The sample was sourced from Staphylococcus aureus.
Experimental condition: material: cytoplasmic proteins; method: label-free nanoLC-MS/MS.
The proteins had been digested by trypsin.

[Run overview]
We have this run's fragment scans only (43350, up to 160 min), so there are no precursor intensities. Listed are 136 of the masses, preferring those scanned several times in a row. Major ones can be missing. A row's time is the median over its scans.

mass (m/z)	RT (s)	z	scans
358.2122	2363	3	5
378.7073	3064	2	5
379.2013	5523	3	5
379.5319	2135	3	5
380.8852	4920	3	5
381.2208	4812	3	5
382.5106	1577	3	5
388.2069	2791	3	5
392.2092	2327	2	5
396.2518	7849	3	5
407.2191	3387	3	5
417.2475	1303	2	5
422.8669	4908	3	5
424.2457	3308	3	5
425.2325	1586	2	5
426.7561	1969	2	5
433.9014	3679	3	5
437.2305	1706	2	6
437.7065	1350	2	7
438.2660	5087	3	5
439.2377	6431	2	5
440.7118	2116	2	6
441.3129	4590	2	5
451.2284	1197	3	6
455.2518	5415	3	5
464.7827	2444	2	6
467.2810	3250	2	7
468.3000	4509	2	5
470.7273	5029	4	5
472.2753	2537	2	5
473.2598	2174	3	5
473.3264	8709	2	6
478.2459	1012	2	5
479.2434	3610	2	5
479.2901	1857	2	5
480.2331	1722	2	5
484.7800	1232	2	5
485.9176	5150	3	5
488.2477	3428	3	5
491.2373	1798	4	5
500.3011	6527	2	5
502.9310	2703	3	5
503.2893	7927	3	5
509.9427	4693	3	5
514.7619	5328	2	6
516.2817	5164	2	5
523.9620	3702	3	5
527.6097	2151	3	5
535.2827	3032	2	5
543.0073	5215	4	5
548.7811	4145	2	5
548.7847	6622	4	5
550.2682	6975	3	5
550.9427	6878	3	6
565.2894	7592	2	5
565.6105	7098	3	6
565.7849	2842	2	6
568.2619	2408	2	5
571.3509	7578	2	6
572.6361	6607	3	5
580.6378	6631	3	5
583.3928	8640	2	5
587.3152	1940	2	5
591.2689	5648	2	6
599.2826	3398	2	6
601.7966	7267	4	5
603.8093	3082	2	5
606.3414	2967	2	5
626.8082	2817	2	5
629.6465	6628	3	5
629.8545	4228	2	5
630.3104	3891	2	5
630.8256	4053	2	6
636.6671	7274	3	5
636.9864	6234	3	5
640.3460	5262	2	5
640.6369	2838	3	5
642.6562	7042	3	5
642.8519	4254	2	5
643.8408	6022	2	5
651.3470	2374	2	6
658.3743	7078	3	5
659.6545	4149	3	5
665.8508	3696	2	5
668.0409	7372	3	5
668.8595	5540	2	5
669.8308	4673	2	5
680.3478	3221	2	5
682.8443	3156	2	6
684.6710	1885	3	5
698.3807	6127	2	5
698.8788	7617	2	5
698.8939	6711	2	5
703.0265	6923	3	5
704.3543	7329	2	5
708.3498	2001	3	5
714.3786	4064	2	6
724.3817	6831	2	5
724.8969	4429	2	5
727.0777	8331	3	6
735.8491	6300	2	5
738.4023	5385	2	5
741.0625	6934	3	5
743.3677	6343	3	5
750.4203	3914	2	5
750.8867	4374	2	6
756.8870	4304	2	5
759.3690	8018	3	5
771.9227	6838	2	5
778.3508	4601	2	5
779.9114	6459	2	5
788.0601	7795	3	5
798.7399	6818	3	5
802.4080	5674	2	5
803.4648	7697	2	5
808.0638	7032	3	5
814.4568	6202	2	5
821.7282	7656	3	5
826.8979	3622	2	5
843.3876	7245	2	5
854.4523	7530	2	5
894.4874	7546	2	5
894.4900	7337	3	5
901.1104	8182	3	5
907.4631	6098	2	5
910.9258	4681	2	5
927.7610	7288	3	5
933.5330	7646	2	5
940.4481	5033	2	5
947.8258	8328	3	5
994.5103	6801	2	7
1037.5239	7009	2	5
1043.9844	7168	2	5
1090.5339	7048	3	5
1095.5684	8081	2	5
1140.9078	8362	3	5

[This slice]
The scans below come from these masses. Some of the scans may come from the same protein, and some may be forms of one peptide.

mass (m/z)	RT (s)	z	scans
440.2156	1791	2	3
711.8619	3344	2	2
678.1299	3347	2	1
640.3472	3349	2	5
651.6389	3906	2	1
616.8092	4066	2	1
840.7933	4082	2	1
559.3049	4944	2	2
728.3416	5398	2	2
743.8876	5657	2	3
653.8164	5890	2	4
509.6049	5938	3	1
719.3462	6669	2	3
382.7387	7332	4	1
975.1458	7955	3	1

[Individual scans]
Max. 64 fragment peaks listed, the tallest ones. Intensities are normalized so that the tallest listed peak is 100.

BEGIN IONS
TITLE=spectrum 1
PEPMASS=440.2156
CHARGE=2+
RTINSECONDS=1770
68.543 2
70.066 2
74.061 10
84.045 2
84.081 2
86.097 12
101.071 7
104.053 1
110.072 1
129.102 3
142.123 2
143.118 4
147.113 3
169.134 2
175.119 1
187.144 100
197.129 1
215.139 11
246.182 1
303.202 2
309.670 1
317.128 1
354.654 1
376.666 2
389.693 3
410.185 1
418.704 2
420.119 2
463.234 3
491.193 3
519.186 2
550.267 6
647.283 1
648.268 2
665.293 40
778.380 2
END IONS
What each peak is: 74.061 -> a1 | 84.045 -> immonium E-H2O | 84.081 -> immonium K-NH3 | 86.097 -> immonium L/I | 101.071 -> immonium Q | 104.053 -> immonium M | 129.102 -> y1-H2O | 147.113 -> y1 | 187.144 -> a2 | 197.129 -> b2-H2O | 215.139 -> b2 | 389.693 -> y6^2 | 519.186 -> int(QNM(+15.99)E) | 647.283 -> y5-H2O | 648.268 -> y5-NH3 | 665.293 -> y5 | 778.380 -> y6
Interpretation: TIQNM(+15.99)EK (confidence 90%)
From: Helix-turn-helix domain-containing protein (LB359_18820, A0AAW4YDB3)

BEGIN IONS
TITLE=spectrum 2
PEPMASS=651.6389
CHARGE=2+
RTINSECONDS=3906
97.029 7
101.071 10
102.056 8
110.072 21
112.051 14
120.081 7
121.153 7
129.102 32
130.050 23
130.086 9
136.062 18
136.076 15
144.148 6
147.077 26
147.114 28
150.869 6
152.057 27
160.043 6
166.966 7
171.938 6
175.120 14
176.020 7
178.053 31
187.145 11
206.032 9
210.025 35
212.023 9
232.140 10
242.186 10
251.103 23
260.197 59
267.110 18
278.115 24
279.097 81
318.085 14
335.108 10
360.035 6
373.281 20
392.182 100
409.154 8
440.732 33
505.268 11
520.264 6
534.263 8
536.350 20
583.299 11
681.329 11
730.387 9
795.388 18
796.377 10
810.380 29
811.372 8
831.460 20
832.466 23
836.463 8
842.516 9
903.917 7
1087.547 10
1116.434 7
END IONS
What each peak is: no assignments
Interpretation: no peptide assigned

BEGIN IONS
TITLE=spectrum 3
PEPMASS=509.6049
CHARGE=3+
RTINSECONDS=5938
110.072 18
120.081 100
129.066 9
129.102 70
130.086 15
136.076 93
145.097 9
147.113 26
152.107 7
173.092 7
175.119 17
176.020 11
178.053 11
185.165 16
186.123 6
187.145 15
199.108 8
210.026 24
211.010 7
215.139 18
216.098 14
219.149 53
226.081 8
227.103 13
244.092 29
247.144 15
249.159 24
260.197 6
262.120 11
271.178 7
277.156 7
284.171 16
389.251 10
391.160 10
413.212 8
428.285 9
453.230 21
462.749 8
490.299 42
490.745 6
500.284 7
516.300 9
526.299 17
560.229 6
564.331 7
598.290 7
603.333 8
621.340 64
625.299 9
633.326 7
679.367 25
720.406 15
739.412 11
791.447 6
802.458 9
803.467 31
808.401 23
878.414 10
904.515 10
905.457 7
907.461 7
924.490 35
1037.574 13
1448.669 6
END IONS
What each peak is: 110.072 -> immonium H | 120.081 -> immonium F | 129.102 -> y1-H2O | 130.086 -> y1-NH3 | 147.113 -> y1 | 219.149 -> a2 | 247.144 -> b2 | 284.171 -> y2 | 391.160 -> int(FNE) | 413.212 -> y3 | 462.749 -> y8^2 | 526.299 -> y4 | 739.412 -> y6 | 907.461 -> y8-NH3 | 924.490 -> y8 | 1037.574 -> y9
Interpretation: VFNEIGQNVLEHK (confidence 99%)
From: Putative competence-damage inducible protein (cinA, A0AB74Q1G9)

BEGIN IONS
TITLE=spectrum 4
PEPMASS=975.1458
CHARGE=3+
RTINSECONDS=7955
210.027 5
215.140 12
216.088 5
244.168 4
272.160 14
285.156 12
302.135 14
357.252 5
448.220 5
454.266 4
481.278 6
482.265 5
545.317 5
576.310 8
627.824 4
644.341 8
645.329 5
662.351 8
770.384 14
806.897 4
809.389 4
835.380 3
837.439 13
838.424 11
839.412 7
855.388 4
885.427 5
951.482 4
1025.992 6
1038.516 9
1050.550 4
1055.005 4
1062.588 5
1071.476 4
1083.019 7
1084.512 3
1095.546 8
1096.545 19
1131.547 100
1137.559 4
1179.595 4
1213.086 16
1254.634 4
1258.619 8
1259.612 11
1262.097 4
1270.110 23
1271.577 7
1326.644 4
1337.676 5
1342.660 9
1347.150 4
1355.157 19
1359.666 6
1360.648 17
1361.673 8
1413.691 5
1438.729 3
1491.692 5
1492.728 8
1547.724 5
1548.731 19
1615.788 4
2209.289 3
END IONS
What each peak is: 215.140 -> b2 | 244.168 -> a3 | 272.160 -> b3 | 285.156 -> int(GLN) | 448.220 -> int(GLNY) | 481.278 -> b5-H2O | 482.265 -> b5-NH3 | 644.341 -> b6-H2O | 645.329 -> b6-NH3 | 662.351 -> b6 | 770.384 -> y6 | 855.388 -> y15-NH3^2 | 885.427 -> y7 | 1025.992 -> y18^2 | 1071.476 -> y9 | 1083.019 -> y20^2 | 1131.547 -> y21^2 | 1179.595 -> b12-H2O | 1213.086 -> y22^2 | 1270.110 -> y23^2 | 1271.577 -> y11 | 1326.644 -> b25^2 | 1355.157 -> y25^2
Interpretation: TIGLNYPGGPQVDRLAAEGEDTYSFPR (confidence 90%)
From: tRNA N6-adenosine threonylcarbamoyltransferase (tsaD, Q99SK3)

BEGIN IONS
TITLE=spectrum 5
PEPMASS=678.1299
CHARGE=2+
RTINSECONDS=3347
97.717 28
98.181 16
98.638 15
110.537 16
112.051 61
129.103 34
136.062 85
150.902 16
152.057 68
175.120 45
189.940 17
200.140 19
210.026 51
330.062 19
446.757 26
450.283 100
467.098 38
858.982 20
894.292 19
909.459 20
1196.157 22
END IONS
What each peak is: no assignments
Interpretation: unknown

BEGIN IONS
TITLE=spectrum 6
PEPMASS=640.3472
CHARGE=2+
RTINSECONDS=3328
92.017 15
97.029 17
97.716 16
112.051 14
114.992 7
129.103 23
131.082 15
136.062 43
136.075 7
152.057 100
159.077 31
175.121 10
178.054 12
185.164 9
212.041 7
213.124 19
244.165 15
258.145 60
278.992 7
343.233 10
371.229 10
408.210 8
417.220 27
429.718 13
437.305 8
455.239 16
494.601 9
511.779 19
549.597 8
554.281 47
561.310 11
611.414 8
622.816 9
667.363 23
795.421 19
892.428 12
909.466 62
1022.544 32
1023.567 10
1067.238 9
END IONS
What each peak is: 131.082 -> a2 | 159.077 -> b2 | 175.121 -> y1 | 258.145 -> b3 | 343.233 -> a4 | 371.229 -> b4 | 417.220 -> y3 | 455.239 -> y7^2 | 511.779 -> y8^2 | 554.281 -> y4 | 561.310 -> y9^2 | 667.363 -> y5 | 795.421 -> y6 | 892.428 -> y7-NH3 | 909.466 -> y7 | 1022.544 -> y8
Interpretation: SAVINQLHNQR (confidence 99%)
From: tRNA N6-adenosine threonylcarbamoyltransferase (tsaD, Q99SK3)

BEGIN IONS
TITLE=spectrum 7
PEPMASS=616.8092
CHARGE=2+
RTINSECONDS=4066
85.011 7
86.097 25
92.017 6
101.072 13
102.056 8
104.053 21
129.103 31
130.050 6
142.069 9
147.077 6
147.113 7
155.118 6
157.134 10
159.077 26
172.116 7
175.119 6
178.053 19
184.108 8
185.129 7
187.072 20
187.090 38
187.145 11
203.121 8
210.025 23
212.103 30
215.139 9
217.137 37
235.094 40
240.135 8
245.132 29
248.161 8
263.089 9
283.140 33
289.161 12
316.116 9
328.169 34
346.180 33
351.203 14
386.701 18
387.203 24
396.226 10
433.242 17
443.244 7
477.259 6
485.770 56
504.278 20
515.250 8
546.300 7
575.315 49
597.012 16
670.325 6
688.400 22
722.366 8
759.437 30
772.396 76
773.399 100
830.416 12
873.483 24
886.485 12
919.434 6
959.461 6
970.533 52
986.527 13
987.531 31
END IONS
What each peak is: 86.097 -> immonium L/I | 101.072 -> immonium Q | 104.053 -> immonium M | 129.103 -> y1-H2O | 147.113 -> y1 | 235.094 -> a2 | 248.161 -> y2 | 263.089 -> b2 | 283.140 -> int(PNA) | 396.226 -> int(PNAL) | 433.242 -> y4 | 477.259 -> y10-NH3^2 | 485.770 -> y10^2 | 504.278 -> y5 | 575.315 -> y6 | 688.400 -> y7 | 759.437 -> y8 | 873.483 -> y9 | 970.533 -> y10
Interpretation: MMPNALAAGQTK (confidence 99%)
From: FAD-binding domain-containing protein (QU38_05310, A0AA40MJT8)
Further peaks fit a co-eluting peptide: MLTIPEKENR, charge 2, m/z 615.83; its peaks: 175.119 -> y1 | 245.132 -> b2 | 289.161 -> y2 | 346.180 -> b3 | 546.300 -> y4 | 772.396 -> y6 | 986.527 -> y8

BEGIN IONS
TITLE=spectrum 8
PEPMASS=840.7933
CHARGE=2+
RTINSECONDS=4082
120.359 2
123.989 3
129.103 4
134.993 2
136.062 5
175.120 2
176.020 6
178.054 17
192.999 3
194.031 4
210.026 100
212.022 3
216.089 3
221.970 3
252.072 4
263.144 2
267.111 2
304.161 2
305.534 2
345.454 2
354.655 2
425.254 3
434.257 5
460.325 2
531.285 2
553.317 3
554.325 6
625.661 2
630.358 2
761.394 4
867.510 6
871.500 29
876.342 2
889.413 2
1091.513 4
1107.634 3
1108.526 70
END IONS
What each peak is: no assignments
Interpretation: no reliable match

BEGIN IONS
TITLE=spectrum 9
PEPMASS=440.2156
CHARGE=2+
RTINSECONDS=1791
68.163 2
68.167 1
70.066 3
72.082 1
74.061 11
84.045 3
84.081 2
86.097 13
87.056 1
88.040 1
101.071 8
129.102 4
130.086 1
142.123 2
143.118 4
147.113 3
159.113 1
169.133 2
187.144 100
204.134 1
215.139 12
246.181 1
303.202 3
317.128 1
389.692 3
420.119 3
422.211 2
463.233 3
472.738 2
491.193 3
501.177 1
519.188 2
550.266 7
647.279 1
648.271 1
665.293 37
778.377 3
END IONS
Same precursor as scan 1 and at about the same time. The peaks in common include that scan's b2, y1, y5, y6 and y6^2.
What each peak is: 74.061 -> a1 | 84.045 -> immonium E-H2O | 84.081 -> immonium K-NH3 | 86.097 -> immonium L/I | 87.056 -> immonium N | 101.071 -> immonium Q | 129.102 -> y1-H2O | 130.086 -> y1-NH3 | 147.113 -> y1 | 187.144 -> a2 | 215.139 -> b2 | 389.692 -> y6^2 | 519.188 -> int(QNM(+15.99)E) | 647.279 -> y5-H2O | 648.271 -> y5-NH3 | 665.293 -> y5 | 778.377 -> y6
Interpretation: TIQNM(+15.99)EK (confidence 90%)
From: Helix-turn-helix domain-containing protein (LB359_18820, A0AAW4YDB3)

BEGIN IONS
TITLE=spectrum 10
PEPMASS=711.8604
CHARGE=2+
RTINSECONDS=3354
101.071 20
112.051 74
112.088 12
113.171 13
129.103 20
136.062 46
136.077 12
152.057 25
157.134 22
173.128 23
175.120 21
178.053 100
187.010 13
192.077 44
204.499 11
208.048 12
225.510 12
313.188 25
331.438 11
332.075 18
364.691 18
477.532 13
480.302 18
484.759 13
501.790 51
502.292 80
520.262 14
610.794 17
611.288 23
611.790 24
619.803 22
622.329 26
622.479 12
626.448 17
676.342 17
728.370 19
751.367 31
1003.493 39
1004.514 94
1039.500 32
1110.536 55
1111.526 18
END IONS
What each peak is: 101.071 -> immonium Q | 112.088 -> immonium R-NH3 | 136.077 -> immonium Y | 157.134 -> a2 | 175.120 -> y1 | 313.188 -> b3 | 520.262 -> y8^2 | 610.794 -> y10-H2O^2 | 611.288 -> y10-NH3^2 | 611.790 -> y10-NH3^2 isotope | 619.803 -> y10^2 | 622.329 -> y5 | 676.342 -> y11^2 | 751.367 -> y6 | 1039.500 -> y8 | 1110.536 -> y9
Interpretation: AIQAC(+57.02)KEYGVQR (confidence 99%)
From: a variant or close relative of tRNA N6-adenosine threonylcarbamoyltransferase (tsaD, Q99SK3)

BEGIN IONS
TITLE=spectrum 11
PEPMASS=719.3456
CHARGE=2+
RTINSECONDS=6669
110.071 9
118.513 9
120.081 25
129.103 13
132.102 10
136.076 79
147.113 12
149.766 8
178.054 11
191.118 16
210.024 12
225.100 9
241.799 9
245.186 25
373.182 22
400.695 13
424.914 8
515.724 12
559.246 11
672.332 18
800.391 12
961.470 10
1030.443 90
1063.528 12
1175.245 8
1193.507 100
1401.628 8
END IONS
What each peak is: no assignments
Interpretation: unidentified

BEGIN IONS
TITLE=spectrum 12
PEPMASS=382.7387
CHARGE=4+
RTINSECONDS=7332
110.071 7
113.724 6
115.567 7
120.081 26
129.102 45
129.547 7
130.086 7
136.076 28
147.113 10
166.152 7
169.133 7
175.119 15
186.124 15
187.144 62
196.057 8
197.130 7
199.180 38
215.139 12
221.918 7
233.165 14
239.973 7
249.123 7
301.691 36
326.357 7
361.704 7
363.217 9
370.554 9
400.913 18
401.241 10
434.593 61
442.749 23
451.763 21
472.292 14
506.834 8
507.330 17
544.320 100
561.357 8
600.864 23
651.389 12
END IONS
What each peak is: no assignments
Interpretation: no reliable match

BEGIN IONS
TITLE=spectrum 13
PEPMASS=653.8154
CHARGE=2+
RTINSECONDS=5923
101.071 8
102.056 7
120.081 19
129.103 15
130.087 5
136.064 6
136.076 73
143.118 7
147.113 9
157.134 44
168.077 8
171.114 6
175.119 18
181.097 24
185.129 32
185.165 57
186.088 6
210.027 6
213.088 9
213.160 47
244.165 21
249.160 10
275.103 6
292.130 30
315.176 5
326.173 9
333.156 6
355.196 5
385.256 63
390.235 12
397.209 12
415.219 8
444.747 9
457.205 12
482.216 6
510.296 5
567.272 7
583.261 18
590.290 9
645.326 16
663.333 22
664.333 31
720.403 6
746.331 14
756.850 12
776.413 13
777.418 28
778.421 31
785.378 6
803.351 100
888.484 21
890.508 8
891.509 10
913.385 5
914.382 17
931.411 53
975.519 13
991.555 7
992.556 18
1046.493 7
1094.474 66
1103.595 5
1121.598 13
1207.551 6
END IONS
What each peak is: 101.071 -> immonium Q | 120.081 -> immonium F | 136.076 -> immonium Y | 175.119 -> y1 | 185.165 -> a2 | 186.088 -> int(QG) | 213.160 -> b2 | 292.130 -> int(YQ) | 457.205 -> y7-H2O^2 | 482.216 -> y3 | 583.261 -> y4 | 746.331 -> y5 | 803.351 -> y6 | 914.382 -> y7-NH3 | 931.411 -> y7 | 1094.474 -> y8 | 1207.551 -> y9
Interpretation: VLYQGYTC(+57.02)FR (confidence 99%)
From: FAD-binding domain-containing protein (QU38_05310, A0AA40MJT8)
Further peaks fit a co-eluting peptide: ALETLLGTDSGVK, charge 2, m/z 652.36; its peaks: 147.113 -> y1 | 185.129 -> b2 | 390.235 -> y4 | 415.219 -> b4 | 663.333 -> y7 | 776.413 -> y8

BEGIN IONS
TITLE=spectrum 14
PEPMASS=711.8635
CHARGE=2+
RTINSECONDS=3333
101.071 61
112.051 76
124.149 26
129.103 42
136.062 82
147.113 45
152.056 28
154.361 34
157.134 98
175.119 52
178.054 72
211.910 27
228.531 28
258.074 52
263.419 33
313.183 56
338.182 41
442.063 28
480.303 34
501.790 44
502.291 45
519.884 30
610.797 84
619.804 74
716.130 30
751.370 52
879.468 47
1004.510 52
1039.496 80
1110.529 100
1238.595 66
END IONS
The same precursor as scan 10 and at about the same time. Recurring here: scan 10's b3, y1, y6, y8, y9 and y10^2.
What each peak is: 101.071 -> immonium Q | 157.134 -> a2 | 175.119 -> y1 | 313.183 -> b3 | 610.797 -> y10-H2O^2 | 619.804 -> y10^2 | 751.370 -> y6 | 879.468 -> y7 | 1039.496 -> y8 | 1110.529 -> y9 | 1238.595 -> y10
Interpretation: AIQAC(+57.02)KEYGVQR (confidence 99%)
From: a variant or close relative of tRNA N6-adenosine threonylcarbamoyltransferase (tsaD, Q99SK3)

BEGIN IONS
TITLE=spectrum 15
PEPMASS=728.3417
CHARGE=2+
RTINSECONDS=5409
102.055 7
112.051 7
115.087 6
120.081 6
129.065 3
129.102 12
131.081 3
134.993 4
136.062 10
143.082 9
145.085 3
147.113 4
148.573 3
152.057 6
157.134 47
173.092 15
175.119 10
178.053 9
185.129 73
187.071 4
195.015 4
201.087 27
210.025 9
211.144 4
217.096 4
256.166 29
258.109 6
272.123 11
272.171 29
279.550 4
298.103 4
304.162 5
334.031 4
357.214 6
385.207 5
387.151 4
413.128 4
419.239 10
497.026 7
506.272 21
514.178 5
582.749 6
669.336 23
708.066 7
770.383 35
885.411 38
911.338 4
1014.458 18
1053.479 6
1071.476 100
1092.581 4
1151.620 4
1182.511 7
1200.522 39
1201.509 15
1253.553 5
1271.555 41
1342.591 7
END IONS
Relative to scan 4, this peptide measures about 1467.75 Da lighter. The peaks in common include that scan's y6, y7, y9 and y11.
What each peak is: 102.055 -> immonium E | 115.087 -> int(AA-CO) | 120.081 -> immonium F | 143.082 -> int(AA) | 157.134 -> a2 | 173.092 -> int(AE-CO) | 175.119 -> y1 | 185.129 -> b2 | 187.071 -> int(EG) | 201.087 -> int(AE) | 256.166 -> b3 | 258.109 -> int(AEG) | 272.123 -> int(AAE) | 272.171 -> y2 | 357.214 -> a4 | 385.207 -> b4 | 387.151 -> int(AEGE) | 419.239 -> y3 | 506.272 -> y4 | 669.336 -> y5 | 770.383 -> y6 | 885.411 -> y7 | 1014.458 -> y8 | 1071.476 -> y9 | 1182.511 -> y10-H2O | 1200.522 -> y10 | 1253.553 -> y11-H2O | 1271.555 -> y11 | 1342.591 -> y12
Interpretation: LAAEGEDTYSFPR (confidence 99%)
From: tRNA N6-adenosine threonylcarbamoyltransferase (tsaD, Q99SK3)

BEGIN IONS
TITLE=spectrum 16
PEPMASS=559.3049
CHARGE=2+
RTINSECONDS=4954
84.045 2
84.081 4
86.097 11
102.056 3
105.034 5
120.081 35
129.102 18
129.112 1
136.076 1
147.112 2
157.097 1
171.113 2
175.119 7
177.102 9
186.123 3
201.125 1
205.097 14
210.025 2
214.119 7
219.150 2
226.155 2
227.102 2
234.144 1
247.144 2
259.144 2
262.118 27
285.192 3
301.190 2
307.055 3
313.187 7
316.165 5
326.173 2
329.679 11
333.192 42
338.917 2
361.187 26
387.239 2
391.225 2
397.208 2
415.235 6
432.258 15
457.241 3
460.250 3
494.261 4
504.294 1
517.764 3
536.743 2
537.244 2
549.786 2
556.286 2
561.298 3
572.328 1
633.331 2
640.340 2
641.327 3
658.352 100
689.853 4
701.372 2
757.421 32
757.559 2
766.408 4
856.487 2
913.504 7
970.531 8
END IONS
What each peak is: 84.045 -> immonium E-H2O | 102.056 -> immonium E | 120.081 -> immonium F | 129.102 -> int(GV-CO) | 129.112 -> immonium R | 157.097 -> int(GV) | 171.113 -> int(VA) | 175.119 -> y1 | 177.102 -> a2 | 205.097 -> b2 | 214.119 -> int(GGV) | 227.102 -> int(PE) | 262.118 -> b3 | 313.187 -> int(GGVV) | 316.165 -> y3-NH3 | 326.173 -> int(VPE) | 329.679 -> y6^2 | 333.192 -> y3 | 361.187 -> b4 | 397.208 -> int(PEVA) | 432.258 -> y4 | 561.298 -> y5 | 640.340 -> y6-H2O | 641.327 -> y6-NH3 | 658.352 -> y6 | 757.421 -> y7 | 856.487 -> y8 | 913.504 -> y9 | 970.531 -> y10
Interpretation: FGGVVPEVASR (confidence 99%)
From: tRNA N6-adenosine threonylcarbamoyltransferase (tsaD, Q99SK3)

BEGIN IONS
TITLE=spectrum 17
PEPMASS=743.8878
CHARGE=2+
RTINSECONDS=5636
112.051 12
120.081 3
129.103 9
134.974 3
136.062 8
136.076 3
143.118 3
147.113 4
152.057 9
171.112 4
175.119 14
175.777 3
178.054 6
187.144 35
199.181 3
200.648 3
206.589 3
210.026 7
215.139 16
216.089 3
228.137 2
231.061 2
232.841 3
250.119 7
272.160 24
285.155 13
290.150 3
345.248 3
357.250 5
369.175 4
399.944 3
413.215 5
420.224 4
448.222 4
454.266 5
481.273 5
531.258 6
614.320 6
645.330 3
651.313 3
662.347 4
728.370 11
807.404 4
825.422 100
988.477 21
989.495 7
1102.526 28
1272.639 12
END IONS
Compared with scan 4, this peptide measures about 1436.65 Da lighter. Recurring here: that scan's b2, b3 and b6. Moved by the same mass, divided by the ion's charge: that scan's y21^2 to 413.215 (y8^2 here).
What each peak is: 136.076 -> immonium Y | 143.118 -> int(IG-CO) | 171.112 -> int(IG) | 175.119 -> y1 | 187.144 -> a2 | 215.139 -> b2 | 272.160 -> b3 | 285.155 -> int(GLN) | 290.150 -> y2 | 413.215 -> y8^2 | 448.222 -> int(GLNY) | 481.273 -> b5-H2O | 614.320 -> y5 | 645.330 -> b6-NH3 | 662.347 -> b6 | 728.370 -> y7 | 807.404 -> y8-H2O | 825.422 -> y8 | 988.477 -> y9 | 1102.526 -> y10 | 1272.639 -> y12
Interpretation: TIGLNYPGGPQVDR (confidence 99%)
From: tRNA N6-adenosine threonylcarbamoyltransferase (tsaD, Q99SK3)

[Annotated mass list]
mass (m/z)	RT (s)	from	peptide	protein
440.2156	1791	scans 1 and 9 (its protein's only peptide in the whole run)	TIQNM(+15.99)EK	Helix-turn-helix domain-containing protein (A0AAW4YDB3) (rests on one peptide)
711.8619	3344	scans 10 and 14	AIQAC(+57.02)KEYGVQR	a variant or close relative of tsaD
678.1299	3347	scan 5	unassigned	-
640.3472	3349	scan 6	SAVINQLHNQR	tsaD
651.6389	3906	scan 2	unassigned	-
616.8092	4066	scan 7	MMPNALAAGQTK	FAD-binding domain-containing protein (A0AA40MJT8)
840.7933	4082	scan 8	unassigned	-
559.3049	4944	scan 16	FGGVVPEVASR	tsaD
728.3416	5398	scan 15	LAAEGEDTYSFPR	tsaD
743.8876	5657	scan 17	TIGLNYPGGPQVDR	tsaD
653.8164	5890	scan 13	VLYQGYTC(+57.02)FR	FAD-binding domain-containing protein (A0AA40MJT8)
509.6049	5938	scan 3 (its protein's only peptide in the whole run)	VFNEIGQNVLEHK	cinA (rests on one peptide)
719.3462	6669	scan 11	unassigned	-
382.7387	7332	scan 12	unassigned	-
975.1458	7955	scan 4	TIGLNYPGGPQVDRLAAEGEDTYSFPR	tsaD

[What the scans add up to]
- Scans 4, 6, 10, 14, 15, 16 and 17: 6 peptides of tRNA N6-adenosine threonylcarbamoyltransferase (tsaD, Q99SK3) or of its close relatives.
- Scans 7 and 13: 2 peptides of FAD-binding domain-containing protein (QU38_05310, A0AA40MJT8). These scans cover residues 164-173 and 355-366 of its 374 residues.